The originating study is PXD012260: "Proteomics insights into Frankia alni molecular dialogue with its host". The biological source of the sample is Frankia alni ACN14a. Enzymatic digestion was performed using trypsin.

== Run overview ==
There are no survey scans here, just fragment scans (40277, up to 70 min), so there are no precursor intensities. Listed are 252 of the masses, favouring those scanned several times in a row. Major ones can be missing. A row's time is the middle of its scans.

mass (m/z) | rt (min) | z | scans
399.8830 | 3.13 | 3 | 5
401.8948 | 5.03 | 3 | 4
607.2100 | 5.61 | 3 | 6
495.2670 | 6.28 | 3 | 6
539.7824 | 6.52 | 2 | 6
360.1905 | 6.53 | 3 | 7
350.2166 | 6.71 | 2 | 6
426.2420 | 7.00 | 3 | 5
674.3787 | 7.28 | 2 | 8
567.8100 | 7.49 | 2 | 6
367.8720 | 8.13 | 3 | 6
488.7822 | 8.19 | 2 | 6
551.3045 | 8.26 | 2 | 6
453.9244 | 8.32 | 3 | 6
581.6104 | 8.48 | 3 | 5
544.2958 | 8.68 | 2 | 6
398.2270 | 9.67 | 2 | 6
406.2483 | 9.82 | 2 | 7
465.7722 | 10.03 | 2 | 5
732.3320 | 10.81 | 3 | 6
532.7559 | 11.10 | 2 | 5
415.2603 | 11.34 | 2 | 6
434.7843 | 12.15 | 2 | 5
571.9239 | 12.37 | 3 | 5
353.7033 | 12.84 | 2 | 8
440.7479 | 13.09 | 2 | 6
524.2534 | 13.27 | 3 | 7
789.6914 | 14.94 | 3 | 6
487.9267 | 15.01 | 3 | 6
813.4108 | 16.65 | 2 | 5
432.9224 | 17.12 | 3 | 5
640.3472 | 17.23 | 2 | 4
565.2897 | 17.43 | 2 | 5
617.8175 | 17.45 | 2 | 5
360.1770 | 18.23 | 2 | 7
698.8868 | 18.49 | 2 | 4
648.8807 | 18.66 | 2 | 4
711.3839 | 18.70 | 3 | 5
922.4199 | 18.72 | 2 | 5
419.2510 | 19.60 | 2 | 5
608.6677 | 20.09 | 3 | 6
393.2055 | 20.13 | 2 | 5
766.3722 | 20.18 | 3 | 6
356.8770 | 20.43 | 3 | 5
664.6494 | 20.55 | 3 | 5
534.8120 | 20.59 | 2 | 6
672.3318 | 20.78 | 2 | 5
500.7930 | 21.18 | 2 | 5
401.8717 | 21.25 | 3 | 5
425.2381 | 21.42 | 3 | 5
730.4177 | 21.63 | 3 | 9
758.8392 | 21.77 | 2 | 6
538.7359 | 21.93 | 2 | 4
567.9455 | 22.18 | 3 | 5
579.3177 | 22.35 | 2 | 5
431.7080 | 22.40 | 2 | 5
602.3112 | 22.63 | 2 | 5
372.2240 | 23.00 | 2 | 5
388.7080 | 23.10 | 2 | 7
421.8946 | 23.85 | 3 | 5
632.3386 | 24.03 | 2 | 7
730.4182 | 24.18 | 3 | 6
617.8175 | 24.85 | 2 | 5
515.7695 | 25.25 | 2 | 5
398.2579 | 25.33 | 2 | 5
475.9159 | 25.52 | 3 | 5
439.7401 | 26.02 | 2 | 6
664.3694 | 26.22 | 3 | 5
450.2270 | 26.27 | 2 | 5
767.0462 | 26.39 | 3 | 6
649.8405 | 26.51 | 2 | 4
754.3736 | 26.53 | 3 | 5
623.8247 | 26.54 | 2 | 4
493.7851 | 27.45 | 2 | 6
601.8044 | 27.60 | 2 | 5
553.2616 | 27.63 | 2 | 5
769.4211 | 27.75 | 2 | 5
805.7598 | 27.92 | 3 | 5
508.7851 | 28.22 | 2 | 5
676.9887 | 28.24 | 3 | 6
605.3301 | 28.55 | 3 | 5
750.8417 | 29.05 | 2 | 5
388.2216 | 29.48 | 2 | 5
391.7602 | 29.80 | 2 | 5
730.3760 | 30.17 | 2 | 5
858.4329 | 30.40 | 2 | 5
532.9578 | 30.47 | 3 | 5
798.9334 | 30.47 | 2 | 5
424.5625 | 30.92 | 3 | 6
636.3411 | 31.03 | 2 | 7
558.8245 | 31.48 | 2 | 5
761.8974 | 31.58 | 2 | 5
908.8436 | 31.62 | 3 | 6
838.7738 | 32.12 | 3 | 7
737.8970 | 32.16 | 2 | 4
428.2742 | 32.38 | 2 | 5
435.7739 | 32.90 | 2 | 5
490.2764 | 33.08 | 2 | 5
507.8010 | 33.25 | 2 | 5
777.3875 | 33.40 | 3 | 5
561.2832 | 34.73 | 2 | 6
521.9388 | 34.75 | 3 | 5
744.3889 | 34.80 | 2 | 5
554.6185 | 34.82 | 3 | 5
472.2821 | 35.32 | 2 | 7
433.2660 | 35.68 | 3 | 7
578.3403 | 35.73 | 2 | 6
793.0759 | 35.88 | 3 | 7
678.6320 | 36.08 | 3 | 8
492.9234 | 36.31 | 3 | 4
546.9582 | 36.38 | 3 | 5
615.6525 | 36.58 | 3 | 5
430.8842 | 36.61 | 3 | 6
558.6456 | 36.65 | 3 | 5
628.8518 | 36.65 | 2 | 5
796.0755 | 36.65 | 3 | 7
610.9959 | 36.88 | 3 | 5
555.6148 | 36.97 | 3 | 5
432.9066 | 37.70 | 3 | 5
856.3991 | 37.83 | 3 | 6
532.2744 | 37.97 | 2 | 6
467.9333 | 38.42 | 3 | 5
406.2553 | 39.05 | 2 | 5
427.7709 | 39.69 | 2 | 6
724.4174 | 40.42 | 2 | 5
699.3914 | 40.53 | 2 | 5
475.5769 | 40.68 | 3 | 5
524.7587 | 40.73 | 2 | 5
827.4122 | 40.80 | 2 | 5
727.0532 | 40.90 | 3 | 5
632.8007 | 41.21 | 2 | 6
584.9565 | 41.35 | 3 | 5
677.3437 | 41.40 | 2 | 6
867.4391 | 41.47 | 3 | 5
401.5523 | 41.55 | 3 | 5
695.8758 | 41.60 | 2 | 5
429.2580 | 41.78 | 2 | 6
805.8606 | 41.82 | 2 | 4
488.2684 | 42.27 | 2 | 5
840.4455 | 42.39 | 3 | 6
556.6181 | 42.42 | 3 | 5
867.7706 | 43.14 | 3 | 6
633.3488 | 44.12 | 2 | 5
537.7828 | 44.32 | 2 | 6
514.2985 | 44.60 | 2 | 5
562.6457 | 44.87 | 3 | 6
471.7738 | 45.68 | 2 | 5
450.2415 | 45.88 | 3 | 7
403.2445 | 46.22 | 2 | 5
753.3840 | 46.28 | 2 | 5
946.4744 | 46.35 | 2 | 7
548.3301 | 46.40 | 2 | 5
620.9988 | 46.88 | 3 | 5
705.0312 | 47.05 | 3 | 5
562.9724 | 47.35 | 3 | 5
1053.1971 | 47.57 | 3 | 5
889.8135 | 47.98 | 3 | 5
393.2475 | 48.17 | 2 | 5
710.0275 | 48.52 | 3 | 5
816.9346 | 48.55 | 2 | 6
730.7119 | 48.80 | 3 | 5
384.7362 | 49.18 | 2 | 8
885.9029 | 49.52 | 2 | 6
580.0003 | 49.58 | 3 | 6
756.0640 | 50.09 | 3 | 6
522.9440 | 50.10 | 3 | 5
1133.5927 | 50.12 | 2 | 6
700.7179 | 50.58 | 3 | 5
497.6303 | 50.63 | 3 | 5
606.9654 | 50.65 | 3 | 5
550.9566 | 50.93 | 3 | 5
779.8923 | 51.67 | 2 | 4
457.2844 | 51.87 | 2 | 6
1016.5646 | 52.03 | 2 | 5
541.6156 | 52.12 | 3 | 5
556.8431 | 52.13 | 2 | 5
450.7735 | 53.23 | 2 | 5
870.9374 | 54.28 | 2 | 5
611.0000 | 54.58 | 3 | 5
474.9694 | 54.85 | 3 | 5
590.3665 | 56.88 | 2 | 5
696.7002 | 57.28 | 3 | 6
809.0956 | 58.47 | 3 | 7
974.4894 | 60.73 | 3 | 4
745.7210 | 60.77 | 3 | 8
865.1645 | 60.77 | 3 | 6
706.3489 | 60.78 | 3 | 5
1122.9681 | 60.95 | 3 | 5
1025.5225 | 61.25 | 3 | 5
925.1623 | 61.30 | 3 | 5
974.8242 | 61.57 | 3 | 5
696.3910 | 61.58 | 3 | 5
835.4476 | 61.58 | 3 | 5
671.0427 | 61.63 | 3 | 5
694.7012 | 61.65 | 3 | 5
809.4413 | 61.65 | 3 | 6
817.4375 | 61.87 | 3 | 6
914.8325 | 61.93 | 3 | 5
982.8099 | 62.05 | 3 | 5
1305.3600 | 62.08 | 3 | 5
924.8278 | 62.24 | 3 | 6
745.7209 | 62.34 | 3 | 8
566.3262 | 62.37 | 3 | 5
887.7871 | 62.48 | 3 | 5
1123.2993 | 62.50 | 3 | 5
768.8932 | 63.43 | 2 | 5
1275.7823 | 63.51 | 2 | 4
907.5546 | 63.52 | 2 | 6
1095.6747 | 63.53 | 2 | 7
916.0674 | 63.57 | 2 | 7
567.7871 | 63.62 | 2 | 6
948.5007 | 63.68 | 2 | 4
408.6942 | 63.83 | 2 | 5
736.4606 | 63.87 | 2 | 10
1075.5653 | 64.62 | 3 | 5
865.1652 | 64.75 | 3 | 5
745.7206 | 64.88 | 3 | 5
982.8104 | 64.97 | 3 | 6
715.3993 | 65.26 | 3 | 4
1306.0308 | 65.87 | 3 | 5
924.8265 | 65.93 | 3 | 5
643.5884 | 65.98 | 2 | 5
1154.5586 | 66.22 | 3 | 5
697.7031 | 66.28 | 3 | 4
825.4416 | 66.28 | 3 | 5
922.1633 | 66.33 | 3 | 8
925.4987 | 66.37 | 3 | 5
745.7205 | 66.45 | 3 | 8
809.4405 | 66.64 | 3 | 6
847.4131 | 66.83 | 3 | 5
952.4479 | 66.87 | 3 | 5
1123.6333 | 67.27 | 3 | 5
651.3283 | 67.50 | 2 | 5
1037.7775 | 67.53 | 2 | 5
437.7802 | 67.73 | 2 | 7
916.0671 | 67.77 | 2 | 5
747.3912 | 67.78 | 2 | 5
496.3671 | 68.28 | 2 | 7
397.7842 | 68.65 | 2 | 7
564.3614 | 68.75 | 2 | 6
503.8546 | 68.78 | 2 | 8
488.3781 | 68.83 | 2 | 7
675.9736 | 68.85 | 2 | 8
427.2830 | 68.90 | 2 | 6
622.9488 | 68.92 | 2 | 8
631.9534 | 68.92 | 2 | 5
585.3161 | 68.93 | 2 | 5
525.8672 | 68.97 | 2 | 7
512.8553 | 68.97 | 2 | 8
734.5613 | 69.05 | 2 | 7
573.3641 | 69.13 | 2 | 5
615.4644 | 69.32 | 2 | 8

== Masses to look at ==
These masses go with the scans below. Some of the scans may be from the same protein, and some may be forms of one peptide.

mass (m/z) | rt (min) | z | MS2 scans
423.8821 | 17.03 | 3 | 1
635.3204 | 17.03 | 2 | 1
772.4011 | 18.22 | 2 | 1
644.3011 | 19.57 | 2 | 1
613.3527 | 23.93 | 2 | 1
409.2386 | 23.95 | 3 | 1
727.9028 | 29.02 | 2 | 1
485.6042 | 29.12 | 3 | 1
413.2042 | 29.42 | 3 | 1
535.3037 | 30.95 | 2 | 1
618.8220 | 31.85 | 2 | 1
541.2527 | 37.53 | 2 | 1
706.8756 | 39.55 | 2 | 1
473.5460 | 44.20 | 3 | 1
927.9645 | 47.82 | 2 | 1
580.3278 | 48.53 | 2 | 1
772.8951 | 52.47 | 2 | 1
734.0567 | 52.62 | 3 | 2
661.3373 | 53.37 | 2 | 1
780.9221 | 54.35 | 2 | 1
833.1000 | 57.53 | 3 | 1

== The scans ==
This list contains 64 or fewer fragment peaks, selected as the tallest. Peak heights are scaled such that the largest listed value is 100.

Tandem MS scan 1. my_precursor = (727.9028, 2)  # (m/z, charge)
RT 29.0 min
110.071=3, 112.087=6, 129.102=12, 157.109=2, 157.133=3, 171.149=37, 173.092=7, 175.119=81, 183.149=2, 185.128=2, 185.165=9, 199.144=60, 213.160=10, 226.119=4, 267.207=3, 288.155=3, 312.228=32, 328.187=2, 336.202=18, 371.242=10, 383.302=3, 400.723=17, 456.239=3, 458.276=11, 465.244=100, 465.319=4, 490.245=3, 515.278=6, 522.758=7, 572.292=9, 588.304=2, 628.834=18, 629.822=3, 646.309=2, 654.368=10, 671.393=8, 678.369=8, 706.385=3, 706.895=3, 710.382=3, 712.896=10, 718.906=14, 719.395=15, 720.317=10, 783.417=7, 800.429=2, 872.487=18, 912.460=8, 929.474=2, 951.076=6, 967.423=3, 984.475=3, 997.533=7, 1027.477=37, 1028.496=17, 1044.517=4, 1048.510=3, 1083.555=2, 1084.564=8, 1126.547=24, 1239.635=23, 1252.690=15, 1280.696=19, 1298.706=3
Top hit: VVLVDEEGRSPVR
Confidence: 99%
Fragment annotation:
- Imm-R-NH3, 112.087
- y1-H2O, 157.109
- a2, 171.149
- y1, 175.119
- VL-CO internal, 185.165
- b2, 199.144
- VL internal, 213.160
- b3, 312.228
- LVD internal, 328.187
- y6++, 336.202
- y3, 371.242
- y7++, 400.723
- y8-H2O++, 456.239
- y4, 458.276
- y8++, 465.244
- y9++, 522.758
- y10++, 572.292
- y11++, 628.834
- y6-NH3, 654.368
- y6, 671.393
- y12++, 678.369
- p-NH3++, 719.395
- y7-NH3, 783.417
- y8-NH3, 912.460
- y8, 929.474
- b9, 997.533
- y9-NH3, 1027.477
- y9, 1044.517
- b10, 1084.564
- y10-NH3, 1126.547
- y11-NH3, 1239.635
- a12, 1252.690
- b12, 1280.696

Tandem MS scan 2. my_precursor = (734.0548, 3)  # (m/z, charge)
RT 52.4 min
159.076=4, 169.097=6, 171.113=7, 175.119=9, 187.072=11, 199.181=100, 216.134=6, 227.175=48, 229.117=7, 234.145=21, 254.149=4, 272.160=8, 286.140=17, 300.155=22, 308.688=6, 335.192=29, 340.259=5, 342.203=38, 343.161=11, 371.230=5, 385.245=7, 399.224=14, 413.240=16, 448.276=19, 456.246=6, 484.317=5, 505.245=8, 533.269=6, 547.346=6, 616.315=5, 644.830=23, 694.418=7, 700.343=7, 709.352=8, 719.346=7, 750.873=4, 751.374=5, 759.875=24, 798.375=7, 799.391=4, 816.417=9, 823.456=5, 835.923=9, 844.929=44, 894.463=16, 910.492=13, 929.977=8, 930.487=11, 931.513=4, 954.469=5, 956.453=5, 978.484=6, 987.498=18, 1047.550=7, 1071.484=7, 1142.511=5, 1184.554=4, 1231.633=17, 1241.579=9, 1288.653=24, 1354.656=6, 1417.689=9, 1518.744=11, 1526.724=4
Top hit: LLDAVGLTEGPSHSEFVLTSK
Confidence: 99%
Fragment annotation:
- DA-CO internal, 159.076
- AV internal, 171.113
- DA internal, 187.072
- a2, 199.181
- y2-H2O, 216.134
- b2, 227.175
- LD internal, 229.117
- y2, 234.145
- GLT-H2O internal, 254.149
- GLT internal, 272.160
- DAV internal, 286.140
- LDA internal, 300.155
- y3, 335.192
- b3, 342.203
- DAVG internal, 343.161
- VGLT internal, 371.230
- a4, 385.245
- LDAV internal, 399.224
- b4, 413.240
- y4, 448.276
- y5, 547.346
- y11++, 616.315
- y12++, 644.830
- y6, 694.418
- y13-H2O++, 700.343
- y13++, 709.352
- y14-H2O++, 750.873
- y14-H2O++ 13C, 751.374
- y14++, 759.875
- y15++, 816.417
- y7, 823.456
- y16-H2O++, 835.923
- y16++, 844.929
- y17++, 894.463
- y8, 910.492
- y18++, 929.977
- y18++ 13C, 930.487
- y19-H2O++, 978.484
- y19++, 987.498
- y9, 1047.550
- y11, 1231.633
- y12, 1288.653
- y13, 1417.689
- y14, 1518.744

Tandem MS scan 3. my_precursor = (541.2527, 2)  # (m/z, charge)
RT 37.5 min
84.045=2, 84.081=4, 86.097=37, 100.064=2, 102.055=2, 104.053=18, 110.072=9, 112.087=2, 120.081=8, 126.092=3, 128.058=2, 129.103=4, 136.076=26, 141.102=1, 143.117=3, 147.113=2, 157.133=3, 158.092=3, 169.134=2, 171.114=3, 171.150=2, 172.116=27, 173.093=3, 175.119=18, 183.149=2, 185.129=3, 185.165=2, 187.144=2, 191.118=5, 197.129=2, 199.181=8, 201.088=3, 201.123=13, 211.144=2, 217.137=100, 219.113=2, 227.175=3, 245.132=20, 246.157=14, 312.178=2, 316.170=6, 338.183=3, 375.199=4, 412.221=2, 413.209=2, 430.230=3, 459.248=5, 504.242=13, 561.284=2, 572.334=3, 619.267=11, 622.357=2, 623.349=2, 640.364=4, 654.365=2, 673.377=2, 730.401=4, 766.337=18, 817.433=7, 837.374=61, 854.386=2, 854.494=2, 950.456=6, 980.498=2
Top hit: MIAFDEEAR
Confidence: 99%
Fragment annotation:
- Imm-E-H2O, 84.045
- Imm-L/I, 86.097
- Imm-E, 102.055
- Imm-M, 104.053
- Imm-R-NH3, 112.087
- Imm-F, 120.081
- IA-CO internal, 157.133
- y1-NH3, 158.092
- EA-CO internal, 173.093
- y1, 175.119
- IA internal, 185.129
- AF-CO internal, 191.118
- EA internal, 201.088
- a2, 217.137
- AF internal, 219.113
- b2, 245.132
- y2, 246.157
- b3, 316.170
- y3, 375.199
- y4, 504.242
- y5, 619.267
- y6, 766.337
- y7, 837.374
- y8, 950.456

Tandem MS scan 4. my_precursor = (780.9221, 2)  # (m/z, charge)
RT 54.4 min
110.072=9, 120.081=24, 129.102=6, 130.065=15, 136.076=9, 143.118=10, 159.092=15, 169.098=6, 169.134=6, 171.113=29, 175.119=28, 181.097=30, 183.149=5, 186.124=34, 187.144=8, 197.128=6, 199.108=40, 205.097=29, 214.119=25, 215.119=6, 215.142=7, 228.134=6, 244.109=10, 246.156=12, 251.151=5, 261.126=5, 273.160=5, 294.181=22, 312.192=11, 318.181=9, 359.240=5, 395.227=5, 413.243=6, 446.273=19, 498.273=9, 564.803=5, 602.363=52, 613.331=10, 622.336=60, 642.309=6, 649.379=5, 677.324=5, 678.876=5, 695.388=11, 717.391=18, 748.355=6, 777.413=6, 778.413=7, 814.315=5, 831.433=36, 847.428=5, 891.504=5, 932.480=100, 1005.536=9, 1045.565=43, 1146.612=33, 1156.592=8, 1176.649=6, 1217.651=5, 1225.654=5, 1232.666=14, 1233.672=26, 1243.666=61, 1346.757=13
Top hit: FGLPTITNDGVSIAR
Confidence: 99%
Fragment annotation:
- Imm-F, 120.081
- GL-CO internal, 143.118
- GL internal, 171.113
- y1, 175.119
- PT-H2O internal, 181.097
- PT internal, 199.108
- b2, 205.097
- y2, 246.156
- LPT-H2O internal, 294.181
- LPT internal, 312.192
- b3, 318.181
- y3, 359.240
- PTIT internal, 413.243
- y4, 446.273
- b5-H2O, 498.273
- y11-H2O++, 564.803
- y6, 602.363
- y12-H2O++, 613.331
- y12++, 622.336
- PTITND internal, 642.309
- y13++, 678.876
- y7, 717.391
- y8, 831.433
- y9, 932.480
- y10, 1045.565
- y11, 1146.612
- y12-H2O, 1225.654
- y12, 1243.666

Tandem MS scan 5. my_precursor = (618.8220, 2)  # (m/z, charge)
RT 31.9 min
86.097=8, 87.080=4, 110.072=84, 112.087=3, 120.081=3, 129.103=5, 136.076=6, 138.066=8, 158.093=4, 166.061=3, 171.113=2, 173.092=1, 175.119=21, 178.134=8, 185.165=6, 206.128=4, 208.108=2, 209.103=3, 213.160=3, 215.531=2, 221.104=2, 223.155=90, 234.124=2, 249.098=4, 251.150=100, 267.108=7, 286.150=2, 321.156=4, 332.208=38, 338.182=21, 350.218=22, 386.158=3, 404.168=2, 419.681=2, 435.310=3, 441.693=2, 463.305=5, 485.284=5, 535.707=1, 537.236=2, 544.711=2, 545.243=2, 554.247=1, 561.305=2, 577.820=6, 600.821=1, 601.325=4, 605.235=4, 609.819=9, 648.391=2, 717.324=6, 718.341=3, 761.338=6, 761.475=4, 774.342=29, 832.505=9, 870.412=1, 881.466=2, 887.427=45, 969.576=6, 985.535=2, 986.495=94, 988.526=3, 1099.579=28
Top hit: HLVIGYSEYR
Confidence: 99%
Fragment annotation:
- Imm-L/I, 86.097
- Imm-H, 110.072
- Imm-R-NH3, 112.087
- Imm-Y, 136.076
- y1-NH3, 158.093
- IG internal, 171.113
- y1, 175.119
- LV-CO internal, 185.165
- LV internal, 213.160
- a2, 223.155
- b2, 251.150
- y2-NH3, 321.156
- b3-H2O, 332.208
- y2, 338.182
- b3, 350.218
- a4, 435.310
- b4, 463.305
- y4-NH3, 537.236
- p-H2O++, 609.819
- y5, 717.324
- y6, 774.342
- y7, 887.427
- y8, 986.495
- y9, 1099.579

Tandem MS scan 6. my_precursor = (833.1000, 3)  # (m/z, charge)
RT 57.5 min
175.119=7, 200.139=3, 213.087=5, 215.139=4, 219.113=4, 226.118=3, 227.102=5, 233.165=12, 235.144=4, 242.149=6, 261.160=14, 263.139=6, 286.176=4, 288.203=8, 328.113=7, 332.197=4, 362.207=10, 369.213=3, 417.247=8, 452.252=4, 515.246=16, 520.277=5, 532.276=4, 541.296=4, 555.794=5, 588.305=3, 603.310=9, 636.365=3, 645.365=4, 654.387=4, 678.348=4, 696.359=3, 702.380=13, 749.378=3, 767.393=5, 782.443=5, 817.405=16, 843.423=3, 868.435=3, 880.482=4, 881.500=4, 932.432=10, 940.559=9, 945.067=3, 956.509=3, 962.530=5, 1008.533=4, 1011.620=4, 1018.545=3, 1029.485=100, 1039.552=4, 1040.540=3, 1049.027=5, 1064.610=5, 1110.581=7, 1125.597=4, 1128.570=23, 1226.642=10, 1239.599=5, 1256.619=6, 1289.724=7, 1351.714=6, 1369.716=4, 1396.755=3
Top hit: FLTPEPGTITAIQVPDDVADEIR
Confidence: 99%
Fragment annotation:
- y1, 175.119
- PD internal, 213.087
- LT internal, 215.139
- PE internal, 227.102
- a2, 233.165
- IQ internal, 242.149
- b2, 261.160
- ITA internal, 286.176
- y2, 288.203
- PDD internal, 328.113
- b3, 362.207
- PGTI internal, 369.213
- y3, 417.247
- y9++, 515.246
- y4, 532.276
- PGTITA internal, 541.296
- b5, 588.305
- y5, 603.310
- y6, 702.380
- y7, 817.405
- b8, 843.423
- y8, 932.432
- b9, 956.509
- y9, 1029.485
- b10-H2O, 1039.552
- b11-H2O, 1110.581
- y11, 1256.619
- b13-H2O, 1351.714

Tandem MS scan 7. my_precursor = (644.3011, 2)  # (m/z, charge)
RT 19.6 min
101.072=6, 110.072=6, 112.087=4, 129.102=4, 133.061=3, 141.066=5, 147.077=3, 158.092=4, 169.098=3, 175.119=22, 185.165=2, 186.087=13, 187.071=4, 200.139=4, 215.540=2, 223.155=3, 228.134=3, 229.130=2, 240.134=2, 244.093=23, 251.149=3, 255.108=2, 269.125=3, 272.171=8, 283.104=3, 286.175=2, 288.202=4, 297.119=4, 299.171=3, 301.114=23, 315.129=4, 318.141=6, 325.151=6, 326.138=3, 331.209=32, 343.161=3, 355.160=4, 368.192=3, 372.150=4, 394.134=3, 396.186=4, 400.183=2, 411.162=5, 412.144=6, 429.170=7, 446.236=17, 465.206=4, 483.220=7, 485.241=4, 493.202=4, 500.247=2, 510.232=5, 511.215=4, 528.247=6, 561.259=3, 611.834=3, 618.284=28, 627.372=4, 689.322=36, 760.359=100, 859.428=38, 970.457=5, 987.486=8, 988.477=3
Top hit: GGADQVAAGDDGVR
Confidence: 99%
Fragment annotation:
- Imm-Q, 101.072
- Imm-R-NH3, 112.087
- a3, 158.092
- y1, 175.119
- b3, 186.087
- AD internal, 187.071
- QV-CO internal, 200.139
- QV internal, 228.134
- DQ internal, 244.093
- b4-H2O, 283.104
- QVA internal, 299.171
- b4, 301.114
- ADQ internal, 315.129
- y3, 331.209
- DQV internal, 343.161
- GADQ internal, 372.150
- b5-H2O, 411.162
- b5-NH3, 412.144
- b5, 429.170
- y4, 446.236
- y10-H2O++, 485.241
- b6-H2O, 510.232
- b6-NH3, 511.215
- y5, 561.259
- y6, 618.284
- y7, 689.322
- y8, 760.359
- y9, 859.428
- y10-NH3, 970.457
- y10, 987.486

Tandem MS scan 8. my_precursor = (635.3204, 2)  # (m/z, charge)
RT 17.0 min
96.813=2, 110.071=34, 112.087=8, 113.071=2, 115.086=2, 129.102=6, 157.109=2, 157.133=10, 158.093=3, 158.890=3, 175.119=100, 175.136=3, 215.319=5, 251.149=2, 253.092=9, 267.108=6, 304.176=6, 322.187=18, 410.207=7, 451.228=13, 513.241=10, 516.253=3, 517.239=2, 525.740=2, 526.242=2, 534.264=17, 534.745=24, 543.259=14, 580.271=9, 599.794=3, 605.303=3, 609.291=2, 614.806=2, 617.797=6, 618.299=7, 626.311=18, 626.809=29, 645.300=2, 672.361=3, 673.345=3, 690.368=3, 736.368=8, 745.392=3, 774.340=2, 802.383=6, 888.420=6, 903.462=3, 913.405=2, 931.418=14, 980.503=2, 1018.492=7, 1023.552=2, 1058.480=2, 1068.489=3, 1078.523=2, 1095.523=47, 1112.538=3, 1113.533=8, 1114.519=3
Top hit: ALHEERPFDR
Confidence: 99%
Fragment annotation:
- Imm-H, 110.071
- Imm-R-NH3, 112.087
- y1-H2O, 157.109
- a2, 157.133
- y1-NH3, 158.093
- y1, 175.119
- LH internal, 251.149
- HE internal, 267.108
- b3-H2O, 304.176
- b3, 322.187
- y6++, 410.207
- b4, 451.228
- y4-H2O, 516.253
- y4-NH3, 517.239
- y4, 534.264
- y8-NH3++, 534.745
- y8++, 543.259
- b5, 580.271
- y9++, 599.794
- p-H2O++, 626.311
- p-NH3++, 626.809
- y5-H2O, 672.361
- y5-NH3, 673.345
- y5, 690.368
- b6, 736.368
- y6-NH3, 802.383
- y7-NH3, 931.418
- b8, 980.503
- y8-NH3, 1068.489
- b9, 1095.523

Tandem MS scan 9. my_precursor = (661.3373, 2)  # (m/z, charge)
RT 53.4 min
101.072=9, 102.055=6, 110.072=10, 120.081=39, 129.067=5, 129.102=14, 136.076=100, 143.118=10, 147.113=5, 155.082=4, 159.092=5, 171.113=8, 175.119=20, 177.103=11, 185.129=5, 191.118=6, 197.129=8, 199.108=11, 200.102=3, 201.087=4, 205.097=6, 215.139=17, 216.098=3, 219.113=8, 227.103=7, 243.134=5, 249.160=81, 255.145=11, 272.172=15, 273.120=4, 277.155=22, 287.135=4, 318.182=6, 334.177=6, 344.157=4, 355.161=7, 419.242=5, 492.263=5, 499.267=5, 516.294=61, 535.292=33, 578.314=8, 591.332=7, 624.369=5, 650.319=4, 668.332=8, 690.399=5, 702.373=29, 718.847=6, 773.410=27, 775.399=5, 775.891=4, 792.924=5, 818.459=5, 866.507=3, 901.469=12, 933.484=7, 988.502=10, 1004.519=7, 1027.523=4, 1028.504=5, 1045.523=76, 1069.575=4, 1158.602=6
Top hit: YLGSQAWPFPR
Confidence: 99%
Fragment annotation:
- Imm-Q, 101.072
- Imm-F, 120.081
- Imm-Y, 136.076
- LG-CO internal, 143.118
- Imm-W, 159.092
- LG internal, 171.113
- y1, 175.119
- QA internal, 200.102
- SQ internal, 216.098
- a2, 249.160
- y2-NH3, 255.145
- y2, 272.172
- GSQ internal, 273.120
- b2, 277.155
- SQA internal, 287.135
- b3, 334.177
- GSQA internal, 344.157
- y3, 419.242
- y4-NH3, 499.267
- y4, 516.294
- y5, 702.373
- y6, 773.410
- y7, 901.469
- y8, 988.502
- y9-NH3, 1028.504
- y9, 1045.523
- y10, 1158.602

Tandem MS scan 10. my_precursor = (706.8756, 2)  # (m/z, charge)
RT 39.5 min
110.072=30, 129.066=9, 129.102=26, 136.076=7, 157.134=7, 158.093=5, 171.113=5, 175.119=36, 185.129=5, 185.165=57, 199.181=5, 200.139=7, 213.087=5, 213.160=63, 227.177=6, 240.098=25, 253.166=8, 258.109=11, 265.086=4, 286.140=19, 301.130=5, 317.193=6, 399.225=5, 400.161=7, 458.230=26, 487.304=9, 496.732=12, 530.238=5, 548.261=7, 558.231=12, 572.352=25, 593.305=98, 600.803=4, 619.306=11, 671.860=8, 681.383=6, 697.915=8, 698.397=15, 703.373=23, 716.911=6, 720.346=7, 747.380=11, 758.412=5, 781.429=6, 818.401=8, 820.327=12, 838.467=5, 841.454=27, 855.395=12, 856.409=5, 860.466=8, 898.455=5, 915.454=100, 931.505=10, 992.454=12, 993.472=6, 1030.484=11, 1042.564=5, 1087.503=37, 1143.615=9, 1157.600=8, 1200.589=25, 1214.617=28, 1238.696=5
Top hit: VLLGDPDSEAVAAR
Confidence: 99%
Fragment annotation:
- y1-NH3, 158.093
- LG internal, 171.113
- y1, 175.119
- a2, 185.165
- LL-CO internal, 199.181
- DP internal, 213.087
- b2, 213.160
- LL internal, 227.177
- LGD internal, 286.140
- y3, 317.193
- LLGD internal, 399.225
- y9++, 458.230
- y5, 487.304
- y12++, 600.803
- y7, 703.373
- y8, 818.401
- y9, 915.454
- y10, 1030.484
- y11, 1087.503
- y12, 1200.589
Apparently also in the isolation window: LRTGNLADLVANR, 2+, precursor 706.90. Ions: y5 572.352, y7 758.412, b8 841.454, y10 1042.564, y11 1143.615

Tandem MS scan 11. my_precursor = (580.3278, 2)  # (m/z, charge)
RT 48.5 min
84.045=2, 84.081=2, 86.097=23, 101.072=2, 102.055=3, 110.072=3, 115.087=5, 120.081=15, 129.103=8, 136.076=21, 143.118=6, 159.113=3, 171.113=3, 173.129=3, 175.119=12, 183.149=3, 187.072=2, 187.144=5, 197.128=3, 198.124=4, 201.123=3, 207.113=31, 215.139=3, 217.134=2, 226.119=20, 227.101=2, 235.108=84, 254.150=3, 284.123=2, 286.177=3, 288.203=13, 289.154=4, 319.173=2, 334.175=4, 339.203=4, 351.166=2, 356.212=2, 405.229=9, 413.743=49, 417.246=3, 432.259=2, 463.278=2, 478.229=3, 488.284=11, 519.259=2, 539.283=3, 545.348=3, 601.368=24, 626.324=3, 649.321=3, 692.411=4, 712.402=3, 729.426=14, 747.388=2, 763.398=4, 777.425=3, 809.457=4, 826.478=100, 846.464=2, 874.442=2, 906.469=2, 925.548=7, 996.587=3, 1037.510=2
Top hit: YAVPQLAELR
Confidence: 99%
Fragment annotation:
- Imm-E-H2O, 84.045
- Imm-L/I, 86.097
- Imm-Q, 101.072
- Imm-E, 102.055
- Imm-Y, 136.076
- AV-CO internal, 143.118
- AV internal, 171.113
- y1, 175.119
- VP internal, 197.128
- PQ-CO internal, 198.124
- a2, 207.113
- PQ internal, 226.119
- b2, 235.108
- y2, 288.203
- b3, 334.175
- PQL internal, 339.203
- y6-H2O++, 356.212
- y7-NH3++, 405.229
- y7++, 413.743
- y3, 417.246
- y8++, 463.278
- y4, 488.284
- PQLAE internal, 539.283
- y5, 601.368
- y6-NH3, 712.402
- y6, 729.426
- y7-NH3, 809.457
- y7, 826.478
- y8, 925.548
- y9, 996.587

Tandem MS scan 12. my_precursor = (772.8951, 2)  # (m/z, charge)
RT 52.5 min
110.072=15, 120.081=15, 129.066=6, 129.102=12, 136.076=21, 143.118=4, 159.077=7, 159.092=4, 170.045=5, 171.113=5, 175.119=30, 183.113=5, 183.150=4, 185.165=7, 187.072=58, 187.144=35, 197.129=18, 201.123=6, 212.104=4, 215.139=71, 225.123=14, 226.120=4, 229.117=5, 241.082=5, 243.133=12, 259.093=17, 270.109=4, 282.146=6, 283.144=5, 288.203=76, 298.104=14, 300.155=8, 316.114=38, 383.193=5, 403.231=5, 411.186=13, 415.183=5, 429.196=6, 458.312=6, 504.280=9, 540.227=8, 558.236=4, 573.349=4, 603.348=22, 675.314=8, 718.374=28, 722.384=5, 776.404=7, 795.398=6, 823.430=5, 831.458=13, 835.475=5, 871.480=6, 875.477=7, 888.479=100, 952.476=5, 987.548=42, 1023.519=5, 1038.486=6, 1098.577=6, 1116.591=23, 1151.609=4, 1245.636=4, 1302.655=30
Top hit: EIGEEVGLDVTDIR
Confidence: 99%
Fragment annotation:
- IG-CO internal, 143.118
- GE-CO internal, 159.077
- IG internal, 171.113
- y1, 175.119
- VT-H2O internal, 183.113
- GE internal, 187.072
- VT internal, 201.123
- a2, 215.139
- b2-H2O, 225.123
- EV internal, 229.117
- EE-H2O internal, 241.082
- b2, 243.133
- EE internal, 259.093
- b3-H2O, 282.146
- y2, 288.203
- GEE-H2O internal, 298.104
- b3, 300.155
- GEE internal, 316.114
- y3, 403.231
- b4-H2O, 411.186
- GEEV internal, 415.183
- b4, 429.196
- y4, 504.280
- b5-H2O, 540.227
- b5, 558.236
- y5, 603.348
- y6, 718.374
- y7, 831.458
- y8, 888.479
- y9, 987.548
- y10-H2O, 1098.577
- y10, 1116.591
- y11, 1245.636
- y12, 1302.655

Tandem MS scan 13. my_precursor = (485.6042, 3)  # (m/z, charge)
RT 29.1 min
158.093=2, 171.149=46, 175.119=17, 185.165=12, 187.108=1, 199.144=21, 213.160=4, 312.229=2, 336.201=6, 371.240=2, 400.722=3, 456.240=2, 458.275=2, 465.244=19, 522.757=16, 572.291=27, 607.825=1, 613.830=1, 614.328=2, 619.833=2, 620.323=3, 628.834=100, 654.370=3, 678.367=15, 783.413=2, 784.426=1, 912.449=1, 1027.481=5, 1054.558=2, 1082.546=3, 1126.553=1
Same neutral mass as scan 1, at another charge and at about the same time. Shared peaks include scan 1's y4, y6++, y7++, y8++, y9++, y10++, y11++ and y12++.
Top hit: VVLVDEEGRSPVR
Confidence: 99%
Fragment annotation:
- y1-NH3, 158.093
- a2, 171.149
- y1, 175.119
- VL-CO internal, 185.165
- b2, 199.144
- VL internal, 213.160
- b3, 312.229
- y6++, 336.201
- y3, 371.240
- y7++, 400.722
- y8-H2O++, 456.240
- y4, 458.275
- y8++, 465.244
- y9++, 522.757
- y10++, 572.291
- y11-H2O++, 619.833
- y11-NH3++, 620.323
- y11++, 628.834
- y6-NH3, 654.370
- y12++, 678.367
- y7-NH3, 783.413
- y8-NH3, 912.449
- y9-NH3, 1027.481
- y10-NH3, 1126.553

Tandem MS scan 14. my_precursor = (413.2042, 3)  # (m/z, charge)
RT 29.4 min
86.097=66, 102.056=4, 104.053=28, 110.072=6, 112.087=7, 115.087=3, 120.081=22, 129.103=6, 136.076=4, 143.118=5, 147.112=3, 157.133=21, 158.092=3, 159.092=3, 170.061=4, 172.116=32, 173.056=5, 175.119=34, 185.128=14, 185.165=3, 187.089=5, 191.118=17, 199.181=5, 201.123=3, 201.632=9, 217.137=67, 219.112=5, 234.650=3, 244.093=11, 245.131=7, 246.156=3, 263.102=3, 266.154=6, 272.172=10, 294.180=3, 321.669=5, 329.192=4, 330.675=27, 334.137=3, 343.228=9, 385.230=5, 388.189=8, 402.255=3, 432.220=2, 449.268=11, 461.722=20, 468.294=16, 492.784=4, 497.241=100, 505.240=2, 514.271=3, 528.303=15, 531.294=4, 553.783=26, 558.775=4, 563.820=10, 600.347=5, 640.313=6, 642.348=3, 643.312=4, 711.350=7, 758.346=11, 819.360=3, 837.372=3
Compared with scan 3, the neutral mass is about 156.10 Da heavier. The peaks in common include scan 3's b2 and y1. Moved by the same mass: scan 3's y2 to 402.255 (y3 here), y3 to 531.294 (y4 here).
Top hit: MIAFDEEARR
Confidence: 99%
Fragment annotation:
- Imm-L/I, 86.097
- Imm-E, 102.056
- Imm-M, 104.053
- Imm-R-NH3, 112.087
- Imm-F, 120.081
- IA-CO internal, 157.133
- y1-NH3, 158.092
- y1, 175.119
- IA internal, 185.128
- AF-CO internal, 191.118
- y3++, 201.632
- a2, 217.137
- AF internal, 219.112
- b2, 245.131
- FD internal, 263.102
- y4++, 266.154
- y5-H2O++, 321.669
- y5++, 330.675
- AFD internal, 334.137
- y3-NH3, 385.230
- y6++, 388.189
- y3, 402.255
- y7++, 461.722
- y8++, 497.241
- y4-NH3, 514.271
- y4, 531.294
- y9++, 553.783
- y5-NH3, 643.312
- y6-NH3, 758.346

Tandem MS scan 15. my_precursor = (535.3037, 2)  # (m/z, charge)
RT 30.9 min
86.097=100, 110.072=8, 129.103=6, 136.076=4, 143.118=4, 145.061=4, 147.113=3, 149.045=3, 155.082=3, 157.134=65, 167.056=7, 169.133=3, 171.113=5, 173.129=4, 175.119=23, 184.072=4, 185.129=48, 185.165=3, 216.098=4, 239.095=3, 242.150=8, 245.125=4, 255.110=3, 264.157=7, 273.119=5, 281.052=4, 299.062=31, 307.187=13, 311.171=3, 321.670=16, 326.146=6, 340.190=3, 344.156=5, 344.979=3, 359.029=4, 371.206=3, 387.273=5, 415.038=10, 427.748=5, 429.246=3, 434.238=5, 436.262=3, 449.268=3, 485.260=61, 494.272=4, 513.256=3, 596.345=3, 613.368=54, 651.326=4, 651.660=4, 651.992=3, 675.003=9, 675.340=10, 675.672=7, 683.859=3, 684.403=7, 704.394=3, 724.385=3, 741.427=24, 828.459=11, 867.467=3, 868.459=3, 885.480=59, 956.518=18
Top hit: LAGSGAPELVR
Confidence: 99%
Fragment annotation:
- Imm-L/I, 86.097
- GS internal, 145.061
- a2, 157.134
- y1, 175.119
- b2, 185.129
- AGS internal, 216.098
- b3, 242.150
- AGSG internal, 273.119
- y5++, 307.187
- b4-H2O, 311.171
- PEL internal, 340.190
- y3, 387.273
- y9-H2O++, 434.238
- y5-NH3, 596.345
- y5, 613.368
- y6, 684.403
- y7, 741.427
- y8, 828.459
- y9-H2O, 867.467
- y9-NH3, 868.459
- y9, 885.480
- y10, 956.518

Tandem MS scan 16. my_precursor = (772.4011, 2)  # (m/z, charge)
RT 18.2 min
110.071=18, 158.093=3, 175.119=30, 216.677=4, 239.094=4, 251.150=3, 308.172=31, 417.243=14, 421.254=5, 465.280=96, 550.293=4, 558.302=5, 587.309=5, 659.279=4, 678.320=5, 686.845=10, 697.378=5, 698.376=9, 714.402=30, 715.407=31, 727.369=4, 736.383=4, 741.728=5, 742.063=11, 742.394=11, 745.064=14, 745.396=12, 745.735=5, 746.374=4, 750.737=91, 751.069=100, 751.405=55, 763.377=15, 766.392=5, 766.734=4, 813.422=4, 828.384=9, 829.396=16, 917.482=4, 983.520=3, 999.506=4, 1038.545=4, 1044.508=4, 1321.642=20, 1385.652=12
Top hit: no reliable match

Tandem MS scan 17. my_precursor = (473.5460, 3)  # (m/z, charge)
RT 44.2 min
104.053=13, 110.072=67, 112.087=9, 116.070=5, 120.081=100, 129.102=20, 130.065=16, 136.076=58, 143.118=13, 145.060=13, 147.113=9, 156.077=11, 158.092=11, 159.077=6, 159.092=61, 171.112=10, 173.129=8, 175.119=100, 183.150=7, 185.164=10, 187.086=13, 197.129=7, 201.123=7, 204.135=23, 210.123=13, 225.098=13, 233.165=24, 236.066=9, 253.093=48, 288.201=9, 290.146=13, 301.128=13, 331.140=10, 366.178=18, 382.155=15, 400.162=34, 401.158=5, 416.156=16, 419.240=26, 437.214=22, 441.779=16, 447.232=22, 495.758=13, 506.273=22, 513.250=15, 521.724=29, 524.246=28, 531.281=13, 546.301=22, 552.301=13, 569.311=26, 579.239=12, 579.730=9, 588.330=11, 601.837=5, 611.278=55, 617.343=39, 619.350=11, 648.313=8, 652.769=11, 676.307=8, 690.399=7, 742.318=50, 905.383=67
Top hit: LFDHYMSSFDR isolated at M+1
Confidence: 99%
Fragment annotation:
- Imm-M, 104.053
- Imm-H, 110.072
- Imm-R-NH3, 112.087
- Imm-F, 120.081
- Imm-Y, 136.076
- y1-NH3, 158.092
- y1, 175.119
- DH-CO internal, 225.098
- a2, 233.165
- DH internal, 253.093
- y2, 290.146
- HY internal, 301.128
- FDH internal, 400.162
- DHY internal, 416.156
- y3, 437.214
- b4, 513.250
- y8++, 521.724
- y4, 524.246
- y9++, 579.239
- y5, 611.278
- a5, 648.313
- y10++, 652.769
- b5, 676.307
- y6, 742.318
- y7, 905.383

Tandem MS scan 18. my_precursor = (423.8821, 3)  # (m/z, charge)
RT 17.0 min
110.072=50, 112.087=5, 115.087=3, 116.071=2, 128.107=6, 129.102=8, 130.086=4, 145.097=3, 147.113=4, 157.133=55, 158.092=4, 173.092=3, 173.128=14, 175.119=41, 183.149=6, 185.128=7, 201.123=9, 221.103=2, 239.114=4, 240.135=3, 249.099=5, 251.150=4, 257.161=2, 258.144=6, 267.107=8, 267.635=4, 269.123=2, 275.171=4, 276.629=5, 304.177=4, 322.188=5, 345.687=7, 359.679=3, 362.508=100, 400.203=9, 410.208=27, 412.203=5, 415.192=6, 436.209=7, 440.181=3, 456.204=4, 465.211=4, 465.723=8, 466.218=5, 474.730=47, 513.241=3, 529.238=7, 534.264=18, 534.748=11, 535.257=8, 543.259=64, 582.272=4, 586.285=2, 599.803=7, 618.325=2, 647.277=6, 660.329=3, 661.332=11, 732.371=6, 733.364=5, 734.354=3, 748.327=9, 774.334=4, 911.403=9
The same neutral mass as scan 8, at another charge and at about the same time. Shared peaks include scan 8's b3, y1, y4, y6++, y8++ and y9++.
Top hit: ALHEERPFDR
Confidence: 99%
Fragment annotation:
- Imm-H, 110.072
- Imm-R-NH3, 112.087
- a2, 157.133
- y1-NH3, 158.092
- y1, 175.119
- b2, 185.128
- HE-CO internal, 239.114
- HE-H2O internal, 249.099
- LH internal, 251.150
- HE internal, 267.107
- y4++, 267.635
- b3-H2O, 304.177
- b3, 322.188
- y5++, 345.687
- y8+++, 362.508
- y9+++, 400.203
- y6++, 410.208
- EER internal, 415.192
- y7-H2O++, 465.723
- y7-NH3++, 466.218
- y7++, 474.730
- y4, 534.264
- y8-NH3++, 534.748
- y8++, 543.259
- y9++, 599.803

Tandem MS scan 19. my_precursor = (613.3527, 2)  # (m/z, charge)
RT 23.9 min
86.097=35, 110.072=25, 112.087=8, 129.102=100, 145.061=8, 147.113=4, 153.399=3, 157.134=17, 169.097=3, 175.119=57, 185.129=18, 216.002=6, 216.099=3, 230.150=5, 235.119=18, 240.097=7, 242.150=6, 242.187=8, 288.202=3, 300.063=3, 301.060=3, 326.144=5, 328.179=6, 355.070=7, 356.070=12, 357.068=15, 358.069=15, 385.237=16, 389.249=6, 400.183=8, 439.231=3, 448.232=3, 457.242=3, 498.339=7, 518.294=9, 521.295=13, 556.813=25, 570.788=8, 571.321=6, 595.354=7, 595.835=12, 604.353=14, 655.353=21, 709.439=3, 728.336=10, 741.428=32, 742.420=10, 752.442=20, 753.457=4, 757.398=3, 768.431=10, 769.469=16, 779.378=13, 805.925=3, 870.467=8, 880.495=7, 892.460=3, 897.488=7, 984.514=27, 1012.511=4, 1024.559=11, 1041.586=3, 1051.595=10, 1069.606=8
Against scan 15, this peptide measures about 156.10 Da heavier. Shared peaks include that scan's b2, b3 and y1. Shifted by that mass, divided by the ion's charge: that scan's y5 to 769.469 (y6 here), y5++ to 385.237 (y6++ here), y9 to 1041.586 (y10 here).
Top hit: LAGSGAPELVRR
Confidence: 90%
Fragment annotation:
- Imm-L/I, 86.097
- Imm-R-NH3, 112.087
- a2, 157.134
- y1, 175.119
- b2, 185.129
- b3, 242.150
- y6++, 385.237
- b6-H2O, 439.231
- b6, 457.242
- y10++, 521.295
- y11++, 556.813
- PELVR internal, 595.354
- p-H2O++, 604.353
- y6-NH3, 752.442
- y6, 769.469
- y8-NH3, 880.495
- y10-NH3, 1024.559
- y10, 1041.586
- b11, 1051.595
Apparently also in the isolation window: SGADELHETLR, 2+, precursor 614.30. Ions: b2 145.061, b3 216.099, y2 288.202, y3 389.249, y4 518.294, y5 655.353, y8 1012.511

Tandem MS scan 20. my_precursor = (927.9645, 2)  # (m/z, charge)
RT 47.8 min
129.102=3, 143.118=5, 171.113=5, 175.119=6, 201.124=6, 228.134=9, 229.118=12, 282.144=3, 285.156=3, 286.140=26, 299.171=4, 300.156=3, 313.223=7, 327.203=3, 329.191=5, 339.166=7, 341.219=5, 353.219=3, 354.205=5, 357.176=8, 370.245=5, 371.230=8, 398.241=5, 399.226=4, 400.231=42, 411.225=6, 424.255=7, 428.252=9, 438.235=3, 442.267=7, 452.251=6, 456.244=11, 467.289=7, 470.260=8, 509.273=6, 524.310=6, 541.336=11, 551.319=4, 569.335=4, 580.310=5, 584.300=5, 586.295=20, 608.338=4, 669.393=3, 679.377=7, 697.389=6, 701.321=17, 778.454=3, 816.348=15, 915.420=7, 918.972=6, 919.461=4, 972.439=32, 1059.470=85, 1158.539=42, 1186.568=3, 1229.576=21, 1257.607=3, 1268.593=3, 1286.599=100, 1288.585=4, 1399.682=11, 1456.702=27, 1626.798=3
Top hit: VEGLGIGAVSGVDDADAGPR
Confidence: 99%
Fragment annotation:
- GL-CO internal, 143.118
- GL internal, 171.113
- y1, 175.119
- a2, 201.124
- GLG internal, 228.134
- b2, 229.118
- EGL-H2O internal, 282.144
- b3, 286.140
- GIGA internal, 299.171
- EGL internal, 300.156
- y3, 329.191
- GLGI internal, 341.219
- EGLG internal, 357.176
- a4, 371.230
- b4, 399.226
- y4, 400.231
- a5, 428.252
- b5-H2O, 438.235
- b5, 456.244
- a6, 541.336
- b6-H2O, 551.319
- b6, 569.335
- y6, 586.295
- b7-H2O, 608.338
- a8, 669.393
- b8-H2O, 679.377
- b8, 697.389
- y7, 701.321
- b9-H2O, 778.454
- y8, 816.348
- y9, 915.420
- y10, 972.439
- y11, 1059.470
- y12, 1158.539
- y13, 1229.576
- y14-H2O, 1268.593
- y14, 1286.599
- y15, 1399.682
- y16, 1456.702
- y18, 1626.798

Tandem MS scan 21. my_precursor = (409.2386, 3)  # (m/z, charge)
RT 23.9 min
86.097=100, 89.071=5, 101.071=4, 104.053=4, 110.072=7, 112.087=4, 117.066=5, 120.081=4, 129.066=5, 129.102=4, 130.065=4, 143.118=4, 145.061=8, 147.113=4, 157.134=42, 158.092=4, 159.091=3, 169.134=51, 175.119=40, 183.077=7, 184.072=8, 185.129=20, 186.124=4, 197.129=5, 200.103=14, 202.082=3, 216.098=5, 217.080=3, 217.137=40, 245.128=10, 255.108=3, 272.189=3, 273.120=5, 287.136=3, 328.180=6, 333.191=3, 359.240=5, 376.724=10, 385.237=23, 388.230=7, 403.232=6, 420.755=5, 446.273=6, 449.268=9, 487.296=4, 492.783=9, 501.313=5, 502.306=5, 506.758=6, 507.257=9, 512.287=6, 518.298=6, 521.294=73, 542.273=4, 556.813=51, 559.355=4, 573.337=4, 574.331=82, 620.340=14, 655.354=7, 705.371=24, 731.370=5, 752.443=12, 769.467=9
The same neutral mass as scan 19, in a different charge state and at about the same time. The peaks in common include that scan's b2, y1, y6, y6++, y10++ and y11++.
Top hit: LAGSGAPELVRR
Confidence: 99%
Fragment annotation:
- Imm-L/I, 86.097
- AG-CO internal, 101.071
- Imm-R-NH3, 112.087
- GS-CO internal, 117.066
- AG internal, 129.066
- GS internal, 145.061
- a2, 157.134
- y1-NH3, 158.092
- y1, 175.119
- GSG-H2O internal, 184.072
- b2, 185.129
- GSG internal, 202.082
- AGS internal, 216.098
- y4++, 272.189
- AGSG internal, 273.120
- y6-NH3++, 376.724
- y6++, 385.237
- p-H2O+++, 403.232
- y7++, 420.755
- y8++, 449.268
- y9++, 492.783
- y10-H2O++, 512.287
- y10++, 521.294
- y11++, 556.813
- y6-NH3, 752.443
- y6, 769.467

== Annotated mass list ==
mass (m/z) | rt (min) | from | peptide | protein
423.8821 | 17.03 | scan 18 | ALHEERPFDR | ATP-grasp domain-containing protein (Q0RGQ7)
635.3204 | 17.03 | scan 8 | ALHEERPFDR | ATP-grasp domain-containing protein (Q0RGQ7)
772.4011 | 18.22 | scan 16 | unknown | -
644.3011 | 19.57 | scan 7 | GGADQVAAGDDGVR | NAD(+) diphosphatase (Q0RTM5)
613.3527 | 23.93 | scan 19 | LAGSGAPELVRR | ATP-grasp domain-containing protein (Q0RGQ7)
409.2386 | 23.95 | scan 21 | LAGSGAPELVRR | ATP-grasp domain-containing protein (Q0RGQ7)
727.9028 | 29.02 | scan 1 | VVLVDEEGRSPVR | NAD(+) diphosphatase (Q0RTM5)
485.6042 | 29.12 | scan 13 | VVLVDEEGRSPVR | NAD(+) diphosphatase (Q0RTM5)
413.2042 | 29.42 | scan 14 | MIAFDEEARR | groEL3 (or a close relative)
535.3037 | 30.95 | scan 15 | LAGSGAPELVR | ATP-grasp domain-containing protein (Q0RGQ7)
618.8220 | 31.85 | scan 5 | HLVIGYSEYR | ATP-grasp domain-containing protein (Q0RGQ7)
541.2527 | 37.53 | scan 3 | MIAFDEEAR | groEL3 (or a close relative)
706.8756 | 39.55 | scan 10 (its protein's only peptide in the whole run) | VLLGDPDSEAVAAR | Phospholipase D-like domain-containing protein (Q0RHS9) (rests on one peptide)
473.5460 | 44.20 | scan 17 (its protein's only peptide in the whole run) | LFDHYMSSFDR isolated at M+1 | Phospholipase D-like domain-containing protein (Q0RHS9) (rests on one peptide)
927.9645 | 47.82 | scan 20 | VEGLGIGAVSGVDDADAGPR | NAD(+) diphosphatase (Q0RTM5)
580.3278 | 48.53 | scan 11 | YAVPQLAELR | ATP-grasp domain-containing protein (Q0RGQ7)
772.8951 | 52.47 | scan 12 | EIGEEVGLDVTDIR | NAD(+) diphosphatase (Q0RTM5)
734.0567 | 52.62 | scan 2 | LLDAVGLTEGPSHSEFVLTSK | ATP-grasp domain-containing protein (Q0RGQ7)
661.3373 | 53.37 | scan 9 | YLGSQAWPFPR | NAD(+) diphosphatase (Q0RTM5)
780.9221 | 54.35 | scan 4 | FGLPTITNDGVSIAR | groEL3
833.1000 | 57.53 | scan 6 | FLTPEPGTITAIQVPDDVADEIR | ATP-grasp domain-containing protein (Q0RGQ7)

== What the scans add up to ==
- Scans 1, 7, 9, 12, 13 and 20: 5 peptides of NAD(+) diphosphatase (FRAAL0398, Q0RTM5). These scans cover residues 48-60, 65-84, 117-130 and 242-266 of its 345 residues.
- Scans 2, 5, 6, 8, 11, 15, 18, 19 and 21: 7 peptides of ATP-grasp domain-containing protein (FRAAL4687, Q0RGQ7). These scans cover residues 63-72, 203-212, 228-237, 243-263, 274-285 and 320-342 of its 417 residues.
- Scans 3, 4 and 14: 3 peptides of Chaperonin GroEL 3 (groEL3, Q0RBS5). These scans cover residues 4-13 and 43-57 of its 542 residues. 2 of the peptides could also come from a close relative.
- Scans 10 and 17: 2 peptides of Phospholipase D-like domain-containing protein (FRAAL4302, Q0RHS9). These scans cover residues 48-61 and 138-148 of its 164 residues.